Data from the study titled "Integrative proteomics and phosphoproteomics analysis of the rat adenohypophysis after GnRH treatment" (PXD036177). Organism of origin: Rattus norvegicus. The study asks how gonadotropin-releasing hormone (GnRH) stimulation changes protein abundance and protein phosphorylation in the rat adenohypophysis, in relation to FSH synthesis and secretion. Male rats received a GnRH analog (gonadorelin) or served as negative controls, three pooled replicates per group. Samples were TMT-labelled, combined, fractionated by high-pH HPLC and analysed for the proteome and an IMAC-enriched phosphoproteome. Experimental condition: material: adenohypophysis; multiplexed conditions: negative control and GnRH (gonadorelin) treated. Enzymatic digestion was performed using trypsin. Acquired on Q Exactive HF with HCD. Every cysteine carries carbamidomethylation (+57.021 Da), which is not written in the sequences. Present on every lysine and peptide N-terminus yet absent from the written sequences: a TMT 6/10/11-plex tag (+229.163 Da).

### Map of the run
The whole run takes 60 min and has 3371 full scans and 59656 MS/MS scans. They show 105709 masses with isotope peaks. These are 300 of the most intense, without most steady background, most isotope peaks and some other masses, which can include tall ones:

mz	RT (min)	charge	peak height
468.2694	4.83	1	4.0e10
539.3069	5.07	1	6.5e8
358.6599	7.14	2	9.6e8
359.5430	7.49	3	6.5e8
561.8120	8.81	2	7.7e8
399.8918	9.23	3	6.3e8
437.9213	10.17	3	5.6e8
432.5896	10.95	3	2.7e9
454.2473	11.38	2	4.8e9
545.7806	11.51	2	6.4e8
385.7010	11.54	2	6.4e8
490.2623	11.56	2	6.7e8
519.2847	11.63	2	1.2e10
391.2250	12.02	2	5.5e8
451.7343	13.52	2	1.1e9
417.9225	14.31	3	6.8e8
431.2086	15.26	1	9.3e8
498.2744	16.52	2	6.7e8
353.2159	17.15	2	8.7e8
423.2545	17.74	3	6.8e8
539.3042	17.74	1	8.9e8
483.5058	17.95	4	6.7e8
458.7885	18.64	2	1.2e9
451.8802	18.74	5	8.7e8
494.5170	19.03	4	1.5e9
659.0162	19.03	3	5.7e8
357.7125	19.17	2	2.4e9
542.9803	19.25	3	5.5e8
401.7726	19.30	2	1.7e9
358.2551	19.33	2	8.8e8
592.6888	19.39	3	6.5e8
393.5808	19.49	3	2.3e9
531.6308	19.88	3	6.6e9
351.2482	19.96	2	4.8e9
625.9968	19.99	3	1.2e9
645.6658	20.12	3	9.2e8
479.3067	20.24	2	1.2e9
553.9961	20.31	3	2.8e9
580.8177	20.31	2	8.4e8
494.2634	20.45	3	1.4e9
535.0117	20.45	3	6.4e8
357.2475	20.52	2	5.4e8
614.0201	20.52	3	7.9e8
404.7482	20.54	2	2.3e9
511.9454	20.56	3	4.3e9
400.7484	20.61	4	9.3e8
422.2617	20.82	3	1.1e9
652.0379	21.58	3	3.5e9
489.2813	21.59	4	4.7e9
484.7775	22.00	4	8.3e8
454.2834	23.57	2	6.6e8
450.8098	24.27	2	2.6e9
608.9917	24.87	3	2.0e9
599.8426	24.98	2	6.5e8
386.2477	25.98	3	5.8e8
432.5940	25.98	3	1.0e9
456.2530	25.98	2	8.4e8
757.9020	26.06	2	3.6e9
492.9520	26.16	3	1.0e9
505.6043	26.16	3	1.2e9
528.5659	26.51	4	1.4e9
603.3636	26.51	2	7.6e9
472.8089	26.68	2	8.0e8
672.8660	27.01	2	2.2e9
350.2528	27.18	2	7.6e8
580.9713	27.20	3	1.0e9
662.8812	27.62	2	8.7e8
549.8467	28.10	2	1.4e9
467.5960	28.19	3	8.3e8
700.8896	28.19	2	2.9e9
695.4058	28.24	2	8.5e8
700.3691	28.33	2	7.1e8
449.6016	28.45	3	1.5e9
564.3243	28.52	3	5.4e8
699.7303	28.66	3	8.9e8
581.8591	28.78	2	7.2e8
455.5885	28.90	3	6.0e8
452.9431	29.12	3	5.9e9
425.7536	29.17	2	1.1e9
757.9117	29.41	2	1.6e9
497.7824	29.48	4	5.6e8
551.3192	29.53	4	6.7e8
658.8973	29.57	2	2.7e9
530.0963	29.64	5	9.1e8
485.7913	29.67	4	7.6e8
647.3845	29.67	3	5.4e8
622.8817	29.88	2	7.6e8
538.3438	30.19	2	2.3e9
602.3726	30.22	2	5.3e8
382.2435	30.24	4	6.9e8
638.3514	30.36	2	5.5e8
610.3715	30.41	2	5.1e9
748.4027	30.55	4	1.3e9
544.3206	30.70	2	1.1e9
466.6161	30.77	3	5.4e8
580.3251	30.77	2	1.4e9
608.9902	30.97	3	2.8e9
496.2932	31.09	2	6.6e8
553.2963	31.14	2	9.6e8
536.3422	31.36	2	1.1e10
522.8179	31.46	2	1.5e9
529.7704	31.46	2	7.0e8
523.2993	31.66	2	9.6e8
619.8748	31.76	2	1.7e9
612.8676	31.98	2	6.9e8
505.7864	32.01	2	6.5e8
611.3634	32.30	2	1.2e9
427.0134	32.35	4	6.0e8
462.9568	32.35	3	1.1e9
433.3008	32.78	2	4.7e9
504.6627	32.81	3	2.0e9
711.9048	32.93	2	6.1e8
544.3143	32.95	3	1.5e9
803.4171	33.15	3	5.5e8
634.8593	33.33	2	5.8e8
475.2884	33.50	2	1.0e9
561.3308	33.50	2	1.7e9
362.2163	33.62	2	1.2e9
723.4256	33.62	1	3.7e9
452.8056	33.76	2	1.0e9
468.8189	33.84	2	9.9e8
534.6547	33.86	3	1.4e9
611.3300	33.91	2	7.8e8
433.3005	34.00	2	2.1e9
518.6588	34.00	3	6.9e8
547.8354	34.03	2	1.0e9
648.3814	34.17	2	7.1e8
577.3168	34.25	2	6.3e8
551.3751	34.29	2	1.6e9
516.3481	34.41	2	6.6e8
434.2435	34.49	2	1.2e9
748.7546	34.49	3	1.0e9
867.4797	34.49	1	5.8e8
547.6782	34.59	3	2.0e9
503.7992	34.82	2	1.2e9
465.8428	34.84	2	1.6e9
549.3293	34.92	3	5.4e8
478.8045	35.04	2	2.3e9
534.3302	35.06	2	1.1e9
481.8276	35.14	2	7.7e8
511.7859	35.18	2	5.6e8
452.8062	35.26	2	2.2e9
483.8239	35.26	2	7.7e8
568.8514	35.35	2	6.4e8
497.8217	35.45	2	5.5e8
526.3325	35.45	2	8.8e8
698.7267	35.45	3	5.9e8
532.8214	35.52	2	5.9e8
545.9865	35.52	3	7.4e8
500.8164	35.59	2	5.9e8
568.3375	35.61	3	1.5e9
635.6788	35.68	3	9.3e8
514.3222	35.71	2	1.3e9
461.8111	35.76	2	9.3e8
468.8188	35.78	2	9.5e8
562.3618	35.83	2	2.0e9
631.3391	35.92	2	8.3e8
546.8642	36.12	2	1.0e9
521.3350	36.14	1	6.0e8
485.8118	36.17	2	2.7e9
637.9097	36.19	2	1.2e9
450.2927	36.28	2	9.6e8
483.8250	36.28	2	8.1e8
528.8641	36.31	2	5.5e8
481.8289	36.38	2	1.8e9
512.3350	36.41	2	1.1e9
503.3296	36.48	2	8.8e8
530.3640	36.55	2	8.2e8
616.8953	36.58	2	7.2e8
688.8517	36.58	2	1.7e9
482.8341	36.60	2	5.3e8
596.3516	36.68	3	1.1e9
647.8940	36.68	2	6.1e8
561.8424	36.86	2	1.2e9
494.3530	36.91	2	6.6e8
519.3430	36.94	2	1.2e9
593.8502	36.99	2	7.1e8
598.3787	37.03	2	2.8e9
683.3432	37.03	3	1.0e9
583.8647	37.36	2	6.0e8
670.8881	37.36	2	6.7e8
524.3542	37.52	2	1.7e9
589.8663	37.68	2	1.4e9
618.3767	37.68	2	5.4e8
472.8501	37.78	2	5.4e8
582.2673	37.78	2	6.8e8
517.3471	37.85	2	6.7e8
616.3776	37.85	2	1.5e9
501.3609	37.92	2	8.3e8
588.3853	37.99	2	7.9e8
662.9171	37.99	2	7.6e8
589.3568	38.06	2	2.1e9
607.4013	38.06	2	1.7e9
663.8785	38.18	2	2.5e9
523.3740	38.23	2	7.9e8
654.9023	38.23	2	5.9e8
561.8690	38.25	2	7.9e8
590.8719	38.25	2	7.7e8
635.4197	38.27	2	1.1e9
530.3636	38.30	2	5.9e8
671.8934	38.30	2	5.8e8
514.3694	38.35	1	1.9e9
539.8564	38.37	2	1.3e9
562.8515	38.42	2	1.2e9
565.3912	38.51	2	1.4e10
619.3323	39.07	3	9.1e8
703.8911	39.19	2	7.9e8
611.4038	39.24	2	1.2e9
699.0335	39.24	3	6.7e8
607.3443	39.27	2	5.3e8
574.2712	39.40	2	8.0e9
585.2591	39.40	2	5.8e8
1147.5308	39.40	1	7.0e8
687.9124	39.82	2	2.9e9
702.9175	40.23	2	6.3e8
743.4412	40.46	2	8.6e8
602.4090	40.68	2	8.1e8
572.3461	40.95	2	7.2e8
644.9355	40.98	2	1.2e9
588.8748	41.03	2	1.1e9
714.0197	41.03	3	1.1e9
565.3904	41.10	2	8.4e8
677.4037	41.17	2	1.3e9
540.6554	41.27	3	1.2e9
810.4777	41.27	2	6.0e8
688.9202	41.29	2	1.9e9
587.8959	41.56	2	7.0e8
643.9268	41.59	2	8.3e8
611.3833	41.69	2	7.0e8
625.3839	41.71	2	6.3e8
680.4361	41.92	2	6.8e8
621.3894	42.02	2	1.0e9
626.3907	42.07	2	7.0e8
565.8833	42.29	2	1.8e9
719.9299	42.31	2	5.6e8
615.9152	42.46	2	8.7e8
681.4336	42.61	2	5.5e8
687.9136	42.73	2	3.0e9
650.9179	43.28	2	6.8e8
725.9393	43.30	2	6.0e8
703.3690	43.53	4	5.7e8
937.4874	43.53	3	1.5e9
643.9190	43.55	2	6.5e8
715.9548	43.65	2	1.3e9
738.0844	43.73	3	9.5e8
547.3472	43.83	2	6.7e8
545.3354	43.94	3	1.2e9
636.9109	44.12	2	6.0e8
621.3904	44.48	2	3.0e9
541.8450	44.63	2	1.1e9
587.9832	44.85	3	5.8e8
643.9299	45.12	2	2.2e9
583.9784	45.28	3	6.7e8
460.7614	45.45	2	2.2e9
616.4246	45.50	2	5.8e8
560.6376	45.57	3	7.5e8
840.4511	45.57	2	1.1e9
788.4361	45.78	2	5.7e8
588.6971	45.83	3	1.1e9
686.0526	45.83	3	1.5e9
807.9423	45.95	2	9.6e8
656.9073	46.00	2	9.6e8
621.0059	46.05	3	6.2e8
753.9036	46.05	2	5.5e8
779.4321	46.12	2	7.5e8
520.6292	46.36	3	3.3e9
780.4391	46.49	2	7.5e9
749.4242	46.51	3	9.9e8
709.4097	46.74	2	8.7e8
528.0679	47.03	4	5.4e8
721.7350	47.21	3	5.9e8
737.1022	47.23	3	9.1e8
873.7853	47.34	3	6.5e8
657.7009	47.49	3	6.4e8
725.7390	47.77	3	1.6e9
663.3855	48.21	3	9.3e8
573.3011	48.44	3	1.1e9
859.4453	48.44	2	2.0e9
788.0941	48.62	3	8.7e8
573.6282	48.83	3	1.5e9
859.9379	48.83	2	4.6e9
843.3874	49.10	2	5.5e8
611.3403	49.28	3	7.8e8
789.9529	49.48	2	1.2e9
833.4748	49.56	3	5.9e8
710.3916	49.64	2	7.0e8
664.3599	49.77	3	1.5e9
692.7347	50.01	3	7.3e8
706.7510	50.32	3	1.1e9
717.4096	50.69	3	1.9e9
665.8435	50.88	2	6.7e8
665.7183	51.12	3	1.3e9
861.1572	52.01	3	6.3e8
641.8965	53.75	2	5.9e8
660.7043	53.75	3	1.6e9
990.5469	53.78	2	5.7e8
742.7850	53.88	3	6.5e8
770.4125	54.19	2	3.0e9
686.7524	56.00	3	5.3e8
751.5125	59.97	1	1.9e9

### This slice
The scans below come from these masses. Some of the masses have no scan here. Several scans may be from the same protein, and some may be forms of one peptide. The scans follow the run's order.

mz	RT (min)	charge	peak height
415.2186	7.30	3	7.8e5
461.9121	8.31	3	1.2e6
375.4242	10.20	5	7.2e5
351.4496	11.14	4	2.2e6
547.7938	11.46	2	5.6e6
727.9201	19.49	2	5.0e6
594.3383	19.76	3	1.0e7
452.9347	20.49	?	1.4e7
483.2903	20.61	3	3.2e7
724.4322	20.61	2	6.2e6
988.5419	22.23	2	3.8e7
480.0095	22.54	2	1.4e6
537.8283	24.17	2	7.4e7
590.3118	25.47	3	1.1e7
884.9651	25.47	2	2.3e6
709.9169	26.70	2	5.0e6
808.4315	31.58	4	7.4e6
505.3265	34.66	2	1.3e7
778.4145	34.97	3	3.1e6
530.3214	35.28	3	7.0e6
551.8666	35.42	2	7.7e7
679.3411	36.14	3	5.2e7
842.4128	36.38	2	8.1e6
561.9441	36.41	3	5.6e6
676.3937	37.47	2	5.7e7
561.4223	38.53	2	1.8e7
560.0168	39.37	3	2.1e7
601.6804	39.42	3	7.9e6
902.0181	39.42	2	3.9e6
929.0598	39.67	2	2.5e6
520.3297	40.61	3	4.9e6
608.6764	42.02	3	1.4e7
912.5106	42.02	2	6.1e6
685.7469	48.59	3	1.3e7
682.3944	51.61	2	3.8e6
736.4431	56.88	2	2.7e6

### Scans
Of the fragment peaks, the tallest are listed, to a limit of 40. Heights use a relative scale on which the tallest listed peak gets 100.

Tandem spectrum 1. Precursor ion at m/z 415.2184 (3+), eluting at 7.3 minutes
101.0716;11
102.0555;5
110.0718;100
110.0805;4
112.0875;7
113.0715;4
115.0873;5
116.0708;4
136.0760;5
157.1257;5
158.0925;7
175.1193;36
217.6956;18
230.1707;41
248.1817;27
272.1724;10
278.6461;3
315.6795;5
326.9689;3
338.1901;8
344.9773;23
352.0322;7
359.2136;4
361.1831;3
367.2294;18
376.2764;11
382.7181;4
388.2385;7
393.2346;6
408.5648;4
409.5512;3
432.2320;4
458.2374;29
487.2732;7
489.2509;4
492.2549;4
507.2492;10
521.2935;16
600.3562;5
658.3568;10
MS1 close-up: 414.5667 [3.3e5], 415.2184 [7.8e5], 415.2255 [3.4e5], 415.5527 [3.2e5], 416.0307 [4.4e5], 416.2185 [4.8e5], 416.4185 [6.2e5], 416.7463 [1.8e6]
Candidate: YQHQPGER
Probability: 85%
From: MAGUK p55 subfamily member 3 (Mpp3, O88954)
Labelled peaks:
175.12	y1 +R
361.18	y3 +GE
458.24	y4 +P
393.23	b1 +Y
521.29	b2 +Q
658.36	b3 +H
158.09	y1-NH3
101.07	imm(Q)
102.06	imm(E)
110.07	imm(H)
112.09	imm(R-NH3)
136.08	imm(Y)
230.17	cleaved tag

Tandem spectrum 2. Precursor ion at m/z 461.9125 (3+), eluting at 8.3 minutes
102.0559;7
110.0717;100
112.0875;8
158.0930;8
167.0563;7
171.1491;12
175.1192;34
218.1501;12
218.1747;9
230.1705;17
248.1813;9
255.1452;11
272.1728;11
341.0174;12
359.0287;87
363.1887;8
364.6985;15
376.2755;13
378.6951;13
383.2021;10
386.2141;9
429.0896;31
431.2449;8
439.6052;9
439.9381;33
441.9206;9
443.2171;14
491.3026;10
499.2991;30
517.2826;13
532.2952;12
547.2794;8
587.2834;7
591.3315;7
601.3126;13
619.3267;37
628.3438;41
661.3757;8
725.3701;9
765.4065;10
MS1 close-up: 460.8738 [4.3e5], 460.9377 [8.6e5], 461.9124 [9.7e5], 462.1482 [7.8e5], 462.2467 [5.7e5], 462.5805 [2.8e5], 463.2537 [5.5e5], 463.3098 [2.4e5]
Candidate: NSTSHEINPR
Probability: 99%
From: Probable E3 ubiquitin-protein ligase HERC4 (Herc4, Q5PQN1)
Labelled peaks:
175.12	y1 +R
272.17	y2 +P
386.21	y3 +N
499.30	y4 +I
628.34	y5 +E
765.41	y6 +H
383.20	y6 2+
431.24	b2 +NS
532.30	b3 +T
619.33	b4 +S
378.70	b5 2+ +H
443.22	b6 2+ +E
158.09	y1-NH3
255.15	y2-NH3
601.31	b4-H2O
591.33	a4
102.06	imm(E)
110.07	imm(H)
112.09	imm(R-NH3)
230.17	cleaved tag

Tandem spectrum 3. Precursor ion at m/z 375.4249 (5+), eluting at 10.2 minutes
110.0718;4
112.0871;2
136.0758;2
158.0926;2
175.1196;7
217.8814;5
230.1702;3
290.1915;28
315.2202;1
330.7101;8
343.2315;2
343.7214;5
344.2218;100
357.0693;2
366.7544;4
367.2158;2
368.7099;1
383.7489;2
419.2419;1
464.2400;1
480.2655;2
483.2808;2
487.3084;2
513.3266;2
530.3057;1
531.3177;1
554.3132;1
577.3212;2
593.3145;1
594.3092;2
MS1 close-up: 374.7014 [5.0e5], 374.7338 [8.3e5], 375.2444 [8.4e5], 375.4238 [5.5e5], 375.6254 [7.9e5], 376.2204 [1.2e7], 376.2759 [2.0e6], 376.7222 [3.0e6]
Candidate: APGRPEAGAAHKPR
Probability: 90%
From: RCG54286, isoform CRA_a (C1h19orf33, A6J9Q2)
Labelled peaks:
175.12	y1 +R
315.22	y3 2+ +KP
383.75	y4 2+ +H
419.24	b6 2+
483.28	b8 2+ +AG
554.31	b10 2+ +AA
158.09	y1-NH3
110.07	imm(H)
112.09	imm(R-NH3)
230.17	cleaved tag

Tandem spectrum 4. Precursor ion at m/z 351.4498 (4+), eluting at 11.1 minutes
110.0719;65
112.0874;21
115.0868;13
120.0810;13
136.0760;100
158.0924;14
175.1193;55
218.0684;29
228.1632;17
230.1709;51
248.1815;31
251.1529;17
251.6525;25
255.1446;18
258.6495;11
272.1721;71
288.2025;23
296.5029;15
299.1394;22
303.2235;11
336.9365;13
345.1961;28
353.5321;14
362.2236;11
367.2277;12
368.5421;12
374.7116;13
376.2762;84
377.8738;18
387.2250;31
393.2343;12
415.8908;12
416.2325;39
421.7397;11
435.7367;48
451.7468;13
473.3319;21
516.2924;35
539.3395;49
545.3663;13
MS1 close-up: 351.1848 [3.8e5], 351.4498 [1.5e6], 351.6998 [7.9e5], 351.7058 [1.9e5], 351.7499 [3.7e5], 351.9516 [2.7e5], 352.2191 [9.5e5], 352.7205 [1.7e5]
Candidate: DRETRPFPR
Probability: 99%
From: Kinesin-like protein KIF1A (Kif1a, F1M4A4)
Labelled peaks:
175.12	y1 +R
272.17	y2 +P
516.29	y4 +PF
258.65	y4 2+
387.23	y6 2+ +TR
451.75	y7 2+ +E
353.53	y8 3+ +R
345.20	b1 +D
251.15	b2 2+ +R
296.50	b5 3+ +ETR
377.87	b7 3+ +PF
158.09	y1-NH3
255.14	y2-NH3
435.74	b5-NH3 2+
112.09	imm(R-NH3)
120.08	imm(F)
230.17	cleaved tag

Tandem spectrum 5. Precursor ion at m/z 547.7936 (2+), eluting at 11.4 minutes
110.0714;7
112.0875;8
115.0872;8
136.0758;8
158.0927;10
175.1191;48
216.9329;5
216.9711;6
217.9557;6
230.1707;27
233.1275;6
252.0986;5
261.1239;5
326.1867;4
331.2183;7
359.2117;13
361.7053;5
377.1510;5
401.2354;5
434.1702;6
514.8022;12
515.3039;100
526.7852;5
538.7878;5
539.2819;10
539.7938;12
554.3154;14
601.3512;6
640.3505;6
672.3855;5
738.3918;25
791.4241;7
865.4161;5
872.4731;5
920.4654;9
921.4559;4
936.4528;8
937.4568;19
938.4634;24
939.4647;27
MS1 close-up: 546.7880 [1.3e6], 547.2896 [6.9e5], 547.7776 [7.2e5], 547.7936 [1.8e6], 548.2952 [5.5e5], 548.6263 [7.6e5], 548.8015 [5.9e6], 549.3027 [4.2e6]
Candidate: no reliable match

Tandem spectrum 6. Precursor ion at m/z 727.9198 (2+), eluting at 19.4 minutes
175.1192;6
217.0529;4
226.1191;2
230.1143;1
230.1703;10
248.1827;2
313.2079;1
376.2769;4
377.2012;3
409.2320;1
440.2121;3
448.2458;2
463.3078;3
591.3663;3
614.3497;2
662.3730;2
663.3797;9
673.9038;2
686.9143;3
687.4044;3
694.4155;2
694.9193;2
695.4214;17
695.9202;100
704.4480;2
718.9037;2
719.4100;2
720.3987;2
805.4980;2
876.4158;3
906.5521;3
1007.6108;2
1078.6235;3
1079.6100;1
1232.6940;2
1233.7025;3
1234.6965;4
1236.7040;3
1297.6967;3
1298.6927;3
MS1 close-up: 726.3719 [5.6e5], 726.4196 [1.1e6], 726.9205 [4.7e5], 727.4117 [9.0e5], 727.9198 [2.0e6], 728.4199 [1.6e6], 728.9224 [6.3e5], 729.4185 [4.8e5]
Candidate: M(+15.99)ATTTIQSK
Probability: 90%
From: Inter-alpha-trypsin inhibitor heavy chain 2 (Itih2, A0A8I5ZVC4)
Labelled peaks:
376.28	y1 +K
463.31	y2 +S
591.37	y3 +Q
704.45	y4 +I
805.50	y5 +T
906.55	y6 +T
1007.61	y7 +T
1078.62	y8 +A
377.20	b1 +M(+15.99)
448.25	b2 +A
695.92	parent-CH4SO 2+
718.90	parent-H2O 2+
719.41	parent-NH3 2+
230.17	cleaved tag

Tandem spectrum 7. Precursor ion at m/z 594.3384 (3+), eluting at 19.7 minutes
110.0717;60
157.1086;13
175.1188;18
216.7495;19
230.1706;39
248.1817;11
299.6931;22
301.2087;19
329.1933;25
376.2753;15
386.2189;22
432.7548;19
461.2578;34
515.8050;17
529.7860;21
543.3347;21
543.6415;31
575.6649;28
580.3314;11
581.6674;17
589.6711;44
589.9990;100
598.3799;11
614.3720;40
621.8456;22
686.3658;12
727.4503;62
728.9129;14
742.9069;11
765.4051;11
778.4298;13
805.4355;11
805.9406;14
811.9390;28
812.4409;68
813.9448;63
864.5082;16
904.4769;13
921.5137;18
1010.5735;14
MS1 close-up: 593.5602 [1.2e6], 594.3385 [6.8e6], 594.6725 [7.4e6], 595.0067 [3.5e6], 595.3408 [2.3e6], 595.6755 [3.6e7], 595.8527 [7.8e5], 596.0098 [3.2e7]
Candidate: AGQERPSVTSYK
Probability: 90%
From: Anaphase promoting complex subunit 7 (Anapc7, D3ZIT4)
Labelled peaks:
376.28	y1 +K
1010.57	y7
301.21	b1 +A
386.22	b5 2+
621.85	b10 2+
230.17	cleaved tag

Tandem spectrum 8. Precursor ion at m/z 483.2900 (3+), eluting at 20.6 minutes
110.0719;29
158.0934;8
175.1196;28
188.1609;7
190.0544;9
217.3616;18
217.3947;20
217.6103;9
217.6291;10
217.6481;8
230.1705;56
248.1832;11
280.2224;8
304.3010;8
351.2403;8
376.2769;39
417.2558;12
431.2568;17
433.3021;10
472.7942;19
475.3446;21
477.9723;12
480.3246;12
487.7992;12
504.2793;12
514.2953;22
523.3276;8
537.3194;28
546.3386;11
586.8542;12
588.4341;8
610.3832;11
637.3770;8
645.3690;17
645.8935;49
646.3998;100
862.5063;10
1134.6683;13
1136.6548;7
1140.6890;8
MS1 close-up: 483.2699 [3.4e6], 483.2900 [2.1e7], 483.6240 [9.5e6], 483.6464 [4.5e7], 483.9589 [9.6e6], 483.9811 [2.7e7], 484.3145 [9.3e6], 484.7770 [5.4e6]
Candidate: ELKDEVTR
Probability: 90%
From: Kinesin-like protein KIF1A (Kif1a, F1M4A4)
Labelled peaks:
175.12	y1 +R
504.28	y4 +EVT
472.79	b4 2+
537.32	b5 2+ +E
586.85	b6 2+ +V
637.38	b7 2+ +T
158.09	y1-NH3
230.17	cleaved tag

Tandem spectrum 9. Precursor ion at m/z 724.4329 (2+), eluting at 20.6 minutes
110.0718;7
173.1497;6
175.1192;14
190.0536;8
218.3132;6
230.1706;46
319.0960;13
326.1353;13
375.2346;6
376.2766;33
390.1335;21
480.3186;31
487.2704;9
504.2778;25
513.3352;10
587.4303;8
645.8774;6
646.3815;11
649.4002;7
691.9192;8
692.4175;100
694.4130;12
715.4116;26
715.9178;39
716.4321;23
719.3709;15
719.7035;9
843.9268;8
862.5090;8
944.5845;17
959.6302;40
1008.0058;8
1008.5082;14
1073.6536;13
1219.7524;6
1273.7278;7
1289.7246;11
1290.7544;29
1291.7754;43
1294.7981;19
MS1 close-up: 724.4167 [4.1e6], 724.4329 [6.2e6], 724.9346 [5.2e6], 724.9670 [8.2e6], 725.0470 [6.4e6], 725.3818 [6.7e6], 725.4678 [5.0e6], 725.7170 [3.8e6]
Candidate: ELKDEVTR
Probability: 55%
Other candidates: EKEVESLR (35%)
From: Kinesin-like protein KIF1A (Kif1a, F1M4A4), if the peptide is right
Labelled peaks (first sequence):
175.12	y1 +R
375.23	y3 +VT
504.28	y4 +E
944.58	b4
715.92	parent-NH3 2+
230.17	cleaved tag

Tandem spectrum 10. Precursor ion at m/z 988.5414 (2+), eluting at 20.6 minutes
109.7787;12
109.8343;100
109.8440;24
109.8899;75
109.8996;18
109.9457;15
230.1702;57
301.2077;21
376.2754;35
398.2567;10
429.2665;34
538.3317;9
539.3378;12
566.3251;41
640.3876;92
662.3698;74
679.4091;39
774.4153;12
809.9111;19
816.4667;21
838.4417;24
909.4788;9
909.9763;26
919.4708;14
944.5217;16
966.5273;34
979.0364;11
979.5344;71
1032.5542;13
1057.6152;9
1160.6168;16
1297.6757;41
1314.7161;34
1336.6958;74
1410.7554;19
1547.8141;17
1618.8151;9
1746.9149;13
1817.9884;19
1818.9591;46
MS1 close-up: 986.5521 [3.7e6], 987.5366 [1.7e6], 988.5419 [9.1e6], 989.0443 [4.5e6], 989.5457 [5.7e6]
Candidate: unassigned

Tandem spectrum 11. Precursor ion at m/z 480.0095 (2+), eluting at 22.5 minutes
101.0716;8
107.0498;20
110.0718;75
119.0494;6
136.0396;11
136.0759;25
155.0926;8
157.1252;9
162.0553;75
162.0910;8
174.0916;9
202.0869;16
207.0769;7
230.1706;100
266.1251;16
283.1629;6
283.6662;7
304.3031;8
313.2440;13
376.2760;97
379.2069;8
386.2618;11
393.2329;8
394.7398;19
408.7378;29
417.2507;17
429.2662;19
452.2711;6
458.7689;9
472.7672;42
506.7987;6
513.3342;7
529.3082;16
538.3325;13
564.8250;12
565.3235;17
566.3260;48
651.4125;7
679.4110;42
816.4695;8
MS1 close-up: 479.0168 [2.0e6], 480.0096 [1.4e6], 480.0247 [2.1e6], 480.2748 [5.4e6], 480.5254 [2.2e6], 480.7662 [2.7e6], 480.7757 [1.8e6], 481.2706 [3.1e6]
Candidate: no reliable match

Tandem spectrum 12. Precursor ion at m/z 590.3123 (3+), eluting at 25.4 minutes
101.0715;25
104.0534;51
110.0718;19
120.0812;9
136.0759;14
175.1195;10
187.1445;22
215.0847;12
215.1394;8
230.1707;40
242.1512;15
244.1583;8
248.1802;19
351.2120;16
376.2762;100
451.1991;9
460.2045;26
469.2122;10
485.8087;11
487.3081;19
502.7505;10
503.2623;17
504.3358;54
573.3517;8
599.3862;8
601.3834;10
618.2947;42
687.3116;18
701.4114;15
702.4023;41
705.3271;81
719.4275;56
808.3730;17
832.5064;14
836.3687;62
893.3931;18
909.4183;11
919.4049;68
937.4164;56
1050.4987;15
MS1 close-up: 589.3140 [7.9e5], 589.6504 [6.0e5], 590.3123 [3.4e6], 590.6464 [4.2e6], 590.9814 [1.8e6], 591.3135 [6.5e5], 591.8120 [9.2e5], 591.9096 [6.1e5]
Candidate: GTDDSMTLQSQK
Probability: 99%
From: 18 kDa Sin3-associated polypeptide (Sap18, A0ABK0LBN4)
Labelled peaks:
376.28	y1 +K
504.34	y2 +Q
719.43	y4 +QS
832.51	y5 +L
503.26	b3 +GTD
618.29	b4 +D
705.33	b5 +S
836.37	b6 +M
937.42	b7 +T
1050.50	b8 +L
487.31	y2-NH3
244.16	y2-NH3 2+
573.35	y3-H2O
701.41	y4-H2O
702.40	y4-NH3
351.21	y4-H2O 2+
687.31	b5-H2O
919.40	b7-H2O
808.37	a6
909.42	a7
187.14	int(TL-CO)
215.14	int(TL)
242.15	int(LQ)
101.07	imm(Q)
104.05	imm(M)
230.17	cleaved tag

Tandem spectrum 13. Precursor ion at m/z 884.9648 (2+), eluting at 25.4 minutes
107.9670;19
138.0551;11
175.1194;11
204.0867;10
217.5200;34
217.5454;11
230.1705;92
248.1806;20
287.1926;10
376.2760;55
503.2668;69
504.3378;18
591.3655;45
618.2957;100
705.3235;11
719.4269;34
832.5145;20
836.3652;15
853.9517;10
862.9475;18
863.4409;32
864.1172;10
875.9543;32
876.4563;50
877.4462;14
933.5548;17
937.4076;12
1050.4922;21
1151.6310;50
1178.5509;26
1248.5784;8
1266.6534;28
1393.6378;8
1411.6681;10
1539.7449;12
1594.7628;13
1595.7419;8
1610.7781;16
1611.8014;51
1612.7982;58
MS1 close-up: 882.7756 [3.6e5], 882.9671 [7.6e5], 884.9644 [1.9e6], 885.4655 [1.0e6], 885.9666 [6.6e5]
Same neutral mass as scan 12, in a different charge state and at about the same time. Shared peaks include that scan's b5, b6, b7, b8, y1, y2, y4 and y5.
Candidate: GTDDSMTLQSQK
Probability: 99%
From: 18 kDa Sin3-associated polypeptide (Sap18, A0ABK0LBN4)
Labelled peaks:
376.28	y1 +K
504.34	y2 +Q
591.37	y3 +S
719.43	y4 +Q
832.51	y5 +L
933.55	y6 +T
1151.63	y8 +SM
1266.65	y9 +D
287.19	b1 +G
503.27	b3 +TD
618.30	b4 +D
705.32	b5 +S
836.37	b6 +M
937.41	b7 +T
1050.49	b8 +L
1178.55	b9 +Q
1393.64	b11 +SQ
1248.58	b10-NH3
875.95	parent-H2O 2+
876.46	parent-NH3 2+
230.17	cleaved tag

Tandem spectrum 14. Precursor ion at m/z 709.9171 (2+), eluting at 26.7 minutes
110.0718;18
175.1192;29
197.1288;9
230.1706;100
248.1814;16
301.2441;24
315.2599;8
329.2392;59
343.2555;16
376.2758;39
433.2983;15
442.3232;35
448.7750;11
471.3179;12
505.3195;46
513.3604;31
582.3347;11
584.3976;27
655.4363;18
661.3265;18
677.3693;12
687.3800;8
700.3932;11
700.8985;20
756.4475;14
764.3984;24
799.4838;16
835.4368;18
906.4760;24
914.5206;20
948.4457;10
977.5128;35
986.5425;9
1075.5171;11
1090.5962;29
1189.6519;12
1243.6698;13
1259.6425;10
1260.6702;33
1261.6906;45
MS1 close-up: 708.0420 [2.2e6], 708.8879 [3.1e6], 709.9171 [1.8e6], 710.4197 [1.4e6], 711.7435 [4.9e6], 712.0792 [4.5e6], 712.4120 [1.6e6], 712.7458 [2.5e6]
Candidate: VIAAAGSDEK
Probability: 99%
From: Quinone oxidoreductase-like protein 2 (B0BNC9)
Labelled peaks:
376.28	y1 +K
505.32	y2 +E
764.40	y5 +GSD
835.44	y6 +A
906.48	y7 +A
977.51	y8 +A
1090.60	y9 +I
329.24	b1 +V
442.32	b2 +I
513.36	b3 +A
584.40	b4 +A
655.44	b5 +A
799.48	b7 +GS
914.52	b8 +D
301.24	a1
230.17	cleaved tag

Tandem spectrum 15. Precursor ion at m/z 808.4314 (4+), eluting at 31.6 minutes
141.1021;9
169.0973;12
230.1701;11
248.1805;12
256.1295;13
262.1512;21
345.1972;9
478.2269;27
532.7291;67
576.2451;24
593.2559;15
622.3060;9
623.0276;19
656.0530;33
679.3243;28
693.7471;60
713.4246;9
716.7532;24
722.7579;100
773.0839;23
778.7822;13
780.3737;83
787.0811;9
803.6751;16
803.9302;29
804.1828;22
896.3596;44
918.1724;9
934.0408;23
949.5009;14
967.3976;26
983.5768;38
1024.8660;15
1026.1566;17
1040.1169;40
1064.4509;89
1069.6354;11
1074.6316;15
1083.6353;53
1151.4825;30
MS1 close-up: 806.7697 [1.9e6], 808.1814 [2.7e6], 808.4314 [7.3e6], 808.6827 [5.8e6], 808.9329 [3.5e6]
Candidate: EKLETTQRPVPEVLSPASSEDSESR via the M+1 peak
Probability: 90%
From: Kinesin-like protein KIF1A (Kif1a, F1M4A4)
Labelled peaks:
262.15	y2 +SR
478.23	y4 +SE
593.26	y5 +D
896.36	y8 +SSE
967.40	y9 +A
1064.45	y10 +P
532.73	y10 2+
1151.48	y11 +S
576.25	y11 2+
934.04	b12 2+
623.03	b12 3+
983.58	b13 2+ +V
656.05	b13 3+
1040.12	b14 2+ +L
693.75	b14 3+
1083.64	b15 2+ +S
722.76	b15 3+
778.78	b17 3+ +PA
918.17	b21 3+
1074.63	b15-H2O 2+
803.68	parent-H2O 4+
803.93	parent-NH3 4+
141.10	int(PA-CO)
169.10	int(PA)
256.13	int(SPA)
230.17	cleaved tag
804.18	parent-NH3 4+ 13C

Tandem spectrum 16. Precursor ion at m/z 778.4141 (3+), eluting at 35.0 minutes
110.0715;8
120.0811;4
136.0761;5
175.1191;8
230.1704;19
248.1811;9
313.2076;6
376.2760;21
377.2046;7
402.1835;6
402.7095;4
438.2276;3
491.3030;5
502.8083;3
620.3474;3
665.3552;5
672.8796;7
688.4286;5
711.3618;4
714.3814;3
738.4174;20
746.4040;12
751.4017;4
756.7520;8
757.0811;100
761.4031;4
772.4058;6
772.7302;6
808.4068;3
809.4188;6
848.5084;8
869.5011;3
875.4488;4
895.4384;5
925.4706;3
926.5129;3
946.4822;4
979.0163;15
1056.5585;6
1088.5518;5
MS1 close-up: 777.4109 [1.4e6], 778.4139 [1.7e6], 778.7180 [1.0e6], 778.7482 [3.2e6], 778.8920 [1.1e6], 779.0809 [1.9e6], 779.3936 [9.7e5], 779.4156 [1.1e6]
Candidate: M(+15.99)PIEGSENPERPFLDK
Probability: 90%
From: Cyclin-T1 (Ccnt1, A0ABK0LWR1)
Labelled peaks:
376.28	y1 +K
491.30	y2 +D
848.51	y5 +PFL
502.81	y6 2+ +R
672.88	y9 2+ +NPE
809.42	y12 2+ +GSE
979.02	y15 2+ +PIE
377.20	b1 +M(+15.99)
757.08	parent-CH4SO 3+
772.41	parent-H2O 3+
772.73	parent-NH3 3+
120.08	imm(F)
230.17	cleaved tag

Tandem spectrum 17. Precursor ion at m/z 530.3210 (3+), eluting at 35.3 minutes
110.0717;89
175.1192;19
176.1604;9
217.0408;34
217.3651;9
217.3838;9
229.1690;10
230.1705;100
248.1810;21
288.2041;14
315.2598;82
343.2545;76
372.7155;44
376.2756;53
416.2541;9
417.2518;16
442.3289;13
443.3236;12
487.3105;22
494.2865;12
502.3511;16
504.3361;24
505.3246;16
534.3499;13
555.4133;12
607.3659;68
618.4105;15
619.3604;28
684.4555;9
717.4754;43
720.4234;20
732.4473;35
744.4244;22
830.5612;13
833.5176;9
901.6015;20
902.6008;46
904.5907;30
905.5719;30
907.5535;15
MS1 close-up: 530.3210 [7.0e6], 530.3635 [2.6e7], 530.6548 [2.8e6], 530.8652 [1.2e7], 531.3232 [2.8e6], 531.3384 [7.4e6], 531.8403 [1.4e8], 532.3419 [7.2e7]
Candidate: TYIHIIDQK
Probability: 99%
From: Beta,beta-carotene 15,15'-dioxygenase (Bco1, Q91XT5)
Labelled peaks:
376.28	y1 +K
504.34	y2 +Q
619.36	y3 +D
732.45	y4 +I
494.29	b2 +TY
607.37	b3 +I
744.42	b4 +H
372.72	b4 2+
487.31	y2-NH3
110.07	imm(H)
230.17	cleaved tag

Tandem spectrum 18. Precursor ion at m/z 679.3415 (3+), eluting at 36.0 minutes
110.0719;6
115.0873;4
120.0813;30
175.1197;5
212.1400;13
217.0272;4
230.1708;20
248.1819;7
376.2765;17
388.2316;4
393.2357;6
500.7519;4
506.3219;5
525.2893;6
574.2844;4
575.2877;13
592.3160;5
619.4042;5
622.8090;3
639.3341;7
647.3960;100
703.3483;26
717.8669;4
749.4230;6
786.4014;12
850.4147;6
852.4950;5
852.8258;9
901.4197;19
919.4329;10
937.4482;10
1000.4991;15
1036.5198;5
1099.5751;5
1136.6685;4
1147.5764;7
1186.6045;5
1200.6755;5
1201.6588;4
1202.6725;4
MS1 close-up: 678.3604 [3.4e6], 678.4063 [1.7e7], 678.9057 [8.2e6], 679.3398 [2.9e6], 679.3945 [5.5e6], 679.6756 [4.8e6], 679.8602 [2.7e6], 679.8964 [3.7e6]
Candidate: TEDQFSVVDFNHNVR
Probability: 99%
From: Inter-alpha-trypsin inhibitor heavy chain 2 (Itih2, A0A8I5ZVC4)
Labelled peaks:
175.12	y1 +R
388.23	y3 +NV
525.29	y4 +H
639.33	y5 +N
786.40	y6 +F
901.42	y7 +D
1000.50	y8 +V
500.75	y8 2+
1099.58	y9 +V
1186.60	y10 +S
575.29	b3 +TED
703.35	b4 +Q
850.41	b5 +F
937.45	b6 +S
1036.52	b7 +V
919.43	b6-H2O
110.07	imm(H)
120.08	imm(F)
230.17	cleaved tag

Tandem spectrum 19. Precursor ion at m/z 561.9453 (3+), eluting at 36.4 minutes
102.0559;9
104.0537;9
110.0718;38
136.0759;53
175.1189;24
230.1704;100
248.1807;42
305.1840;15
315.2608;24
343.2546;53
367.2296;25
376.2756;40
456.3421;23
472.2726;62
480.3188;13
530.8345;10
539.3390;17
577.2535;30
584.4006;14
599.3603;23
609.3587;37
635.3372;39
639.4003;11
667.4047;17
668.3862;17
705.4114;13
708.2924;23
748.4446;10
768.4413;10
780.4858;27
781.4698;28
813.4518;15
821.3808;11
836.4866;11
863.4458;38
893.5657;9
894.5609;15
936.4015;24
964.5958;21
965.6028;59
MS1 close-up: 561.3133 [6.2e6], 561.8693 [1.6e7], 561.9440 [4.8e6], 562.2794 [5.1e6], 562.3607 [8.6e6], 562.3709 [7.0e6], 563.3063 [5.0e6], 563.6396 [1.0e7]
Candidate: NQYIDLMNQCR
Probability: 99%
From: Fam91a1 protein (Fam91a1, B2RYP3)
Labelled peaks:
175.12	y1 +R
577.25	y4 +NQC
708.29	y5 +M
821.38	y6 +L
936.40	y7 +D
472.27	b2 +NQ
635.34	b3 +Y
863.45	b5 +ID
104.05	imm(M)
136.08	imm(Y)
230.17	cleaved tag

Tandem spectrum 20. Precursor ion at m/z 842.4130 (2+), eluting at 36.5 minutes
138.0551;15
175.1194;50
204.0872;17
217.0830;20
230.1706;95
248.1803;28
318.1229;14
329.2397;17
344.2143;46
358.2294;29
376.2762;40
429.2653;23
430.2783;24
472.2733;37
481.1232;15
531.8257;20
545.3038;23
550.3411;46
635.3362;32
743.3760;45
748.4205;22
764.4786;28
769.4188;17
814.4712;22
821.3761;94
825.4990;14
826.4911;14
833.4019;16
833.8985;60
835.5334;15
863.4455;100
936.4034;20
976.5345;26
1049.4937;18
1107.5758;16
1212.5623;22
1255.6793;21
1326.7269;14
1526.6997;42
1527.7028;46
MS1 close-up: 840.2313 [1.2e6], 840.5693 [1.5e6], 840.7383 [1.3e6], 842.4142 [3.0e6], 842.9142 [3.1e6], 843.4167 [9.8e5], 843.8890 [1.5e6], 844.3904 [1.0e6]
Same neutral mass as scan 19, at another charge and at about the same time. Recurring here: scan 19's b2, b3, b5, y1, y6 and y7.
Candidate: NQYIDLMNQCR
Probability: 99%
From: Fam91a1 protein (Fam91a1, B2RYP3)
Labelled peaks:
175.12	y1 +R
821.38	y6
936.40	y7 +D
1049.49	y8 +I
1212.56	y9 +Y
344.21	b1 +N
472.27	b2 +Q
635.34	b3 +Y
748.42	b4 +I
863.45	b5 +D
976.53	b6 +L
1107.58	b7 +M
318.12	y2-NH3
833.40	parent-H2O 2+
833.90	parent-NH3 2+
230.17	cleaved tag

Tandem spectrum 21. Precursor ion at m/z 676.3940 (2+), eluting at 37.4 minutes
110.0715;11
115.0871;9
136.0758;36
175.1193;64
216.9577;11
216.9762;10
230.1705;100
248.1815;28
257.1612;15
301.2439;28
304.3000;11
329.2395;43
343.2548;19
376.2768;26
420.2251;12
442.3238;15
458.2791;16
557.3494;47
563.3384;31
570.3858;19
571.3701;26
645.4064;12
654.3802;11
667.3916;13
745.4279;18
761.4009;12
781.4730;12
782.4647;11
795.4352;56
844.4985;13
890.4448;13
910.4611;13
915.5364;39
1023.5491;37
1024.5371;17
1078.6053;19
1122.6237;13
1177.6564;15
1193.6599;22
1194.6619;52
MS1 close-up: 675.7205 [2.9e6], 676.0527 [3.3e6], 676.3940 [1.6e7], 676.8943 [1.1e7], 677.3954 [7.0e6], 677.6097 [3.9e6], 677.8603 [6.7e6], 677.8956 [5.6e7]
Candidate: VLDTSVAYVR
Probability: 99%
From: Kinesin-like protein KIF1A (Kif1a, F1M4A4) (or a close relative)
Labelled peaks:
175.12	y1 +R
795.44	y7
910.46	y8 +D
1023.55	y9 +L
329.24	b1 +V
442.32	b2 +L
557.35	b3 +D
745.43	b5 +TS
844.50	b6 +V
915.54	b7 +A
1078.61	b8 +Y
1177.66	b9 +V
257.16	y2-NH3
420.23	y3-NH3
301.24	a1
667.39	parent-H2O 2+
136.08	imm(Y)
230.17	cleaved tag

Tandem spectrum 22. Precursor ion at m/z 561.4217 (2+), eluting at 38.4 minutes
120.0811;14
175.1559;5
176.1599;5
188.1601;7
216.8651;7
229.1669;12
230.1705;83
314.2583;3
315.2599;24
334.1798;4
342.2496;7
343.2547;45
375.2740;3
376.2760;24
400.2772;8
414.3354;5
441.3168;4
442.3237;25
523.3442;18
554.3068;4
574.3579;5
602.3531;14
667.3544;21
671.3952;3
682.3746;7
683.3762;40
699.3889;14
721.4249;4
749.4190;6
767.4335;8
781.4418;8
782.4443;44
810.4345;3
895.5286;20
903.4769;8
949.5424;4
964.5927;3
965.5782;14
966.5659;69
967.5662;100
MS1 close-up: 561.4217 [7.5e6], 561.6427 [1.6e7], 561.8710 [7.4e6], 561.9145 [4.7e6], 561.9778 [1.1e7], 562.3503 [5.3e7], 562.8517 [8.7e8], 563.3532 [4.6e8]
Candidate: unknown

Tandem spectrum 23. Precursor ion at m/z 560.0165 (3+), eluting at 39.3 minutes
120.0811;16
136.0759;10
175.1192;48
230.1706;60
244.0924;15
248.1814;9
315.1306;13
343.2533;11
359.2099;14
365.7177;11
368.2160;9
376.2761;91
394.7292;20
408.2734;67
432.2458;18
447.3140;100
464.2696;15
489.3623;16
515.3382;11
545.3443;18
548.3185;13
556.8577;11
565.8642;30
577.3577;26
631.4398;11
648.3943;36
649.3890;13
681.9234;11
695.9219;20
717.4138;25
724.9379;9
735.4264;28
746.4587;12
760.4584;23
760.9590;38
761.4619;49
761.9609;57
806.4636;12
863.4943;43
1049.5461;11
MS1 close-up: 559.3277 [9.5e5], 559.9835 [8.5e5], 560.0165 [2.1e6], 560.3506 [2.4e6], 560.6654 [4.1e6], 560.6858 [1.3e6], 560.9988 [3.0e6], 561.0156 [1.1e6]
Candidate: IKDLTTPYIR
Probability: 99%
From: Serine protease inhibitor A3K (Serpina3k, P05545)
Labelled peaks:
175.12	y1 +R
548.32	y4 +PYI
863.49	y7 +LTT
432.25	y7 2+
343.25	b1 +I
408.27	b3 2+ +KD
515.34	b5 2+ +LT
565.86	b6 2+ +T
695.92	b8 2+ +PY
556.86	b6-H2O 2+
136.08	imm(Y)
230.17	cleaved tag
Further peaks fit a co-eluting peptide: AYIASAGADALAK, charge 3, m/z 560.66; its peaks: y1 376.28, y2 447.31, b2 464.27, b3 577.36, b4 648.39, b5 735.43, y5 746.46, b6 806.46, b9 1049.55

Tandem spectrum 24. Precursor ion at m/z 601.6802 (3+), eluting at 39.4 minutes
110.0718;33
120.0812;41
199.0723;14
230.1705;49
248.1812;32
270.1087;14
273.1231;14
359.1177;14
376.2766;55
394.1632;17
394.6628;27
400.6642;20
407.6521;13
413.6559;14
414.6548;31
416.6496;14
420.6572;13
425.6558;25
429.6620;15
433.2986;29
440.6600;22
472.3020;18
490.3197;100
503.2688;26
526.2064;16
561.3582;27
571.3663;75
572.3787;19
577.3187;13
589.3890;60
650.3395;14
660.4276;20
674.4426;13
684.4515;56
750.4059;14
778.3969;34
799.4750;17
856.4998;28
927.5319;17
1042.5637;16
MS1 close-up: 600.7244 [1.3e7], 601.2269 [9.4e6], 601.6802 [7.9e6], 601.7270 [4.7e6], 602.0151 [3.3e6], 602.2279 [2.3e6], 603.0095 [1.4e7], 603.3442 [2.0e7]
Candidate: ELVLN(+0.98)GADTAVNK
Probability: 99%
From: Probable E3 ubiquitin-protein ligase HERC4 (Herc4, Q5PQN1)
Labelled peaks:
376.28	y1 +K
490.32	y2 +N
589.39	y3 +V
660.43	y4 +A
472.30	b2 +EL
571.37	b3 +V
684.45	b4 +L
799.48	b5 +N(+0.98)
856.50	b6 +G
927.53	b7 +A
1042.56	b8 +D
359.12	int(N(+0.98)GAD)
230.17	cleaved tag

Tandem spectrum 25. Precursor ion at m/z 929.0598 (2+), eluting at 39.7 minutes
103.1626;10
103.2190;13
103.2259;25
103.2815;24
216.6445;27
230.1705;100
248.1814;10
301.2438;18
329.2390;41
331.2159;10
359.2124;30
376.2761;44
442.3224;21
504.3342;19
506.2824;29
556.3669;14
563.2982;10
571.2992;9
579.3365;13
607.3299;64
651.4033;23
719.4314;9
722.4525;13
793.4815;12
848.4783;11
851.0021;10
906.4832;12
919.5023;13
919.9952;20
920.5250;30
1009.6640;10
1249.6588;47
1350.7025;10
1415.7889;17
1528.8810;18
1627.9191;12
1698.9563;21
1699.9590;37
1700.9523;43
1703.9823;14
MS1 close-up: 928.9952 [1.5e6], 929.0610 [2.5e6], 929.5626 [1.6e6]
Candidate: VINYEEFKK
Probability: 99%
From: Tubulin polymerization-promoting protein family member 3 (Tppp3, Q5PPN5)
Labelled peaks:
376.28	y1 +K
1415.79	y7
1528.88	y8 +I
329.24	b1 +V
442.32	b2 +I
556.37	b3 +N
719.43	b4 +Y
848.48	b5 +E
301.24	a1
230.17	cleaved tag
Further peaks fit a co-eluting peptide: EFTPCAQAAFQK, charge 2, m/z 928.49; its peaks: y2 504.33, b2 506.28, b3 607.33, y3 651.40, y5 793.48, y9 1249.66, y10 1350.70

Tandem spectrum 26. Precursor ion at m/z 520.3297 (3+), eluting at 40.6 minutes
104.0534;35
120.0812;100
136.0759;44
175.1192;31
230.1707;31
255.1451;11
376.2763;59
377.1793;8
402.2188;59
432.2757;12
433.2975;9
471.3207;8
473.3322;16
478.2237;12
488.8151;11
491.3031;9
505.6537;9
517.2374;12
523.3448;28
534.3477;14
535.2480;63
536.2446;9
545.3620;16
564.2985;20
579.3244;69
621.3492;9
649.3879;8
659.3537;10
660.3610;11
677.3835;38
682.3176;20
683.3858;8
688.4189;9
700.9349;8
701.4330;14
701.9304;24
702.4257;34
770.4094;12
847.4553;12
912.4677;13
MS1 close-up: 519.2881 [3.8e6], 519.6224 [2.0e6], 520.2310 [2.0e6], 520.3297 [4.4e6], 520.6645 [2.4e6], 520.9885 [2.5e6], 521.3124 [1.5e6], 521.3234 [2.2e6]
Candidate: KFELLPTPR
Probability: 99%
From: Protein B-Myc (Mycb, P15063) (or a close relative)
Labelled peaks:
175.12	y1 +R
432.28	b3 2+ +KFE
488.82	b4 2+ +L
545.36	b5 2+ +L
255.15	y2-NH3
120.08	imm(F)
230.17	cleaved tag

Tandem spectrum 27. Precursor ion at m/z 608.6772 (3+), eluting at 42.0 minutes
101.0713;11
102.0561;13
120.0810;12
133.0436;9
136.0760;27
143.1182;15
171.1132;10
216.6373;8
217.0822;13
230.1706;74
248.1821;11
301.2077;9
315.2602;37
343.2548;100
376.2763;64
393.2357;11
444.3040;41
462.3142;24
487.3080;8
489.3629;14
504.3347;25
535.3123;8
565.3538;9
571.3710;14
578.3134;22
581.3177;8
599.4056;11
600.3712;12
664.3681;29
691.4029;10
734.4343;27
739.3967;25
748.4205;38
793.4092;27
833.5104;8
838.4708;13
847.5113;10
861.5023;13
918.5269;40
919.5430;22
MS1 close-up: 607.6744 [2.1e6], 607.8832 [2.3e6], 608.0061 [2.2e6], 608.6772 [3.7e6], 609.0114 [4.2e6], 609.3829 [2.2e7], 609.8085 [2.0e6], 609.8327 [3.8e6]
Candidate: YGQLGLGIECQK
Probability: 99%
From: Probable E3 ubiquitin-protein ligase HERC4 (Herc4, Q5PQN1)
Labelled peaks:
376.28	y1 +K
504.33	y2 +Q
664.37	y3 +C
793.41	y4 +E
393.24	b1 +Y
578.31	b3 +GQ
691.40	b4 +L
748.42	b5 +G
861.50	b6 +L
918.53	b7 +G
487.31	y2-NH3
833.51	a6
101.07	imm(Q)
102.06	imm(E)
133.04	imm(C(cam))
136.08	imm(Y)
230.17	cleaved tag

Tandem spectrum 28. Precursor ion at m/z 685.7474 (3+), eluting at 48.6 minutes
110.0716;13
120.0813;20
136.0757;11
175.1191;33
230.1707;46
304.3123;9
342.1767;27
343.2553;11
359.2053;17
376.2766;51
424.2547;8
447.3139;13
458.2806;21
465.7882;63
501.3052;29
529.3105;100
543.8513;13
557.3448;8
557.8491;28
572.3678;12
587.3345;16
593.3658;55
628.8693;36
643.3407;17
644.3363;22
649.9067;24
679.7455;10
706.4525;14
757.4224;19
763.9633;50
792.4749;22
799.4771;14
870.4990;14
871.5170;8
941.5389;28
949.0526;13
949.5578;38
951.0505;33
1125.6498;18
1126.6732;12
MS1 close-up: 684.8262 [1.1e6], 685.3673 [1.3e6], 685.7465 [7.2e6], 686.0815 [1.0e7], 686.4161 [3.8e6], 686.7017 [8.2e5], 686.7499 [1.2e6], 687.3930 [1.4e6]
Candidate: LDKDAIAILDGIPSR
Probability: 99%
From: Anaphase promoting complex subunit 7 (Anapc7, D3ZIT4)
Labelled peaks:
175.12	y1 +R
359.21	y3 +PS
529.31	y5 +GI
644.34	y6 +D
757.42	y7 +L
870.50	y8 +I
941.54	y9 +A
1125.65	y11 +AI
799.48	y13 2+ +KD
343.26	b1 +L
458.28	b2 +D
465.79	b4 2+ +KD
501.31	b5 2+ +A
557.85	b6 2+ +I
593.37	b7 2+ +A
649.91	b8 2+ +I
706.45	b9 2+ +L
763.96	b10 2+ +D
792.47	b11 2+ +G
342.18	y3-NH3
679.75	parent-H2O 3+
230.17	cleaved tag

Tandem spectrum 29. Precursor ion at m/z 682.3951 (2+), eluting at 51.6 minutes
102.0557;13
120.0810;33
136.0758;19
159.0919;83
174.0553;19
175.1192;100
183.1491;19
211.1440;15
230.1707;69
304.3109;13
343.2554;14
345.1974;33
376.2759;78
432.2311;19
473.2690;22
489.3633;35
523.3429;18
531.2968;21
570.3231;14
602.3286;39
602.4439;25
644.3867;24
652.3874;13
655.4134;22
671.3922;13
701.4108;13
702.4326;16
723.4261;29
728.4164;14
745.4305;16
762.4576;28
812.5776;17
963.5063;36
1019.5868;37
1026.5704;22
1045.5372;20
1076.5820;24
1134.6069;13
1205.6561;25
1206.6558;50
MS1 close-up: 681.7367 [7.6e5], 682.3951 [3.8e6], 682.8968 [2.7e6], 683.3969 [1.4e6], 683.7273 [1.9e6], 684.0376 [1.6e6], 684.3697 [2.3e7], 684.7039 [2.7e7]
Candidate: DSVLTW(+31.99)LLR
Probability: 90%
From: Kinesin-like protein KIF1A (Kif1a, F1M4A4) (or a close relative)
Labelled peaks:
175.12	y1 +R
1019.59	y8
345.20	b1 +D
432.23	b2 +S
531.30	b3 +V
644.39	b4 +L
745.43	b5 +T
963.51	b6 +W(+31.99)
1076.58	b7 +L
602.33	y4-NH3
159.09	imm(W)
230.17	cleaved tag

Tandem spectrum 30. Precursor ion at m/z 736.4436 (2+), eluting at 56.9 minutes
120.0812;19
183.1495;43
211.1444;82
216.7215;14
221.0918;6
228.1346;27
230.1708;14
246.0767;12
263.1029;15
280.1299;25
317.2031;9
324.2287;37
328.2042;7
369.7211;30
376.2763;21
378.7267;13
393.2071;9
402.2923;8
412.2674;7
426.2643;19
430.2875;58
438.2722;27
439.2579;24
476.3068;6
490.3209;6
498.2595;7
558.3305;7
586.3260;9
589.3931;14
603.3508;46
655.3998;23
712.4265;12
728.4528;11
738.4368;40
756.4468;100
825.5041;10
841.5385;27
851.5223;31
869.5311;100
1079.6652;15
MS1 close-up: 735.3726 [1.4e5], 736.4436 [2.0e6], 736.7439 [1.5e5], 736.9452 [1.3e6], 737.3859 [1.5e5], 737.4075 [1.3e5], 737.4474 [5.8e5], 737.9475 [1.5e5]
Candidate: SLPQTIPLLNF
Probability: 99%
From: Serine protease inhibitor A3K (Serpina3k, P05545)
Labelled peaks:
280.13	y2 +NF
603.35	y5 +PLL
317.20	b1 +S
430.29	b2 +L
655.40	b4 +PQ
756.45	b5 +T
869.53	b6 +I
1079.67	b8 +PL
263.10	y2-NH3
586.33	y5-NH3
738.44	b5-H2O
851.52	b6-H2O
402.29	a2
728.45	a5
841.54	a6
183.15	int(LP-CO)
211.14	int(LP)
228.13	int(LN)
324.23	int(IPL)
438.27	int(PLLN)
120.08	imm(F)
230.17	cleaved tag

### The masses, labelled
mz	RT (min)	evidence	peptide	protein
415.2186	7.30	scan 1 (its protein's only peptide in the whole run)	YQHQPGER	Mpp3 (rests on one peptide)
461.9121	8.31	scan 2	NSTSHEINPR	Herc4
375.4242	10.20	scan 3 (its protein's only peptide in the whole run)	APGRPEAGAAHKPR	C1h19orf33 (rests on one peptide)
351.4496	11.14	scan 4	DRETRPFPR	Kif1a
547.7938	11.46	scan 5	unlabelled	-
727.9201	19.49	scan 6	M(+15.99)ATTTIQSK	Itih2
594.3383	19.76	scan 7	AGQERPSVTSYK	Anapc7
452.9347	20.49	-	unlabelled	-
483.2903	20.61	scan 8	ELKDEVTR	Kif1a
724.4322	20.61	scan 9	ELKDEVTR (uncertain)	Kif1a, if the peptide is right
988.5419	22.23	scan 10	unlabelled	-
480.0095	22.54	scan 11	unlabelled	-
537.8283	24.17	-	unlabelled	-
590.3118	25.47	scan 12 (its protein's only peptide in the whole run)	GTDDSMTLQSQK	Sap18 (rests on one peptide)
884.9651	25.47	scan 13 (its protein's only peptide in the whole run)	GTDDSMTLQSQK	Sap18 (rests on one peptide)
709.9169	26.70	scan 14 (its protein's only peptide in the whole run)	VIAAAGSDEK	Quinone oxidoreductase-like protein 2 (B0BNC9) (rests on one peptide)
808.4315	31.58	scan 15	EKLETTQRPVPEVLSPASSEDSESR via the M+1 peak	Kif1a
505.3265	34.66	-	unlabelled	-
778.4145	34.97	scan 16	M(+15.99)PIEGSENPERPFLDK	Ccnt1
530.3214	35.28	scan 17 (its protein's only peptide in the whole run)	TYIHIIDQK	Bco1 (rests on one peptide)
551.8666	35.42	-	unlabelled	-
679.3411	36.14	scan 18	TEDQFSVVDFNHNVR	Itih2
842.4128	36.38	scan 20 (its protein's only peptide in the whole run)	NQYIDLMNQCR	Fam91a1 (rests on one peptide)
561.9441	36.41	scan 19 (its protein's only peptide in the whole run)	NQYIDLMNQCR	Fam91a1 (rests on one peptide)
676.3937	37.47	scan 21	VLDTSVAYVR	Kif1a (or a close relative)
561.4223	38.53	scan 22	unlabelled	-
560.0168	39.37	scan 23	IKDLTTPYIR	Serpina3k
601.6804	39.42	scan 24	ELVLN(+0.98)GADTAVNK	Herc4
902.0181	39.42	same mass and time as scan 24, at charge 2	ELVLN(+0.98)GADTAVNK	Herc4
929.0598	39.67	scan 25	VINYEEFKK	Tppp3
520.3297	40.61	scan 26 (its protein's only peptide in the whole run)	KFELLPTPR	Mycb (or a close relative) (rests on one peptide)
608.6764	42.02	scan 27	YGQLGLGIECQK	Herc4
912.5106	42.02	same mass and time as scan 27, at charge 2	YGQLGLGIECQK	Herc4
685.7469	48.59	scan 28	LDKDAIAILDGIPSR	Anapc7
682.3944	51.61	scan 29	DSVLTW(+31.99)LLR	Kif1a (or a close relative)
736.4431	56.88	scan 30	SLPQTIPLLNF	Serpina3k

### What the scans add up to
- Scans 2, 24 and 27: 3 peptides of Probable E3 ubiquitin-protein ligase HERC4 (Herc4, Q5PQN1). These scans cover residues 166-177, 277-286 and 878-890 of its 1057 residues.
- Scans 4, 8, 15, 21 and 29: 5 peptides of Kinesin-like protein KIF1A (Kif1a, F1M4A4). These scans cover residues 308-316, 371-378, 783-791, 1364-1373 and 1416-1440 of its 1707 residues. 2 of the peptides could also come from a close relative. Scan 9 may belong here too.
- Scans 6 and 18: 2 peptides of Inter-alpha-trypsin inhibitor heavy chain 2 (Itih2, A0A8I5ZVC4). These scans cover residues 89-97 and 346-360 of its 950 residues.
- Scans 7 and 28: 2 peptides of Anaphase promoting complex subunit 7 (Anapc7, D3ZIT4). These scans cover residues 184-198 and 215-226 of its 632 residues.
- Scans 23 and 30: 2 peptides of Serine protease inhibitor A3K (Serpina3k, P05545). These scans cover residues 242-251 and 380-390 of its 416 residues.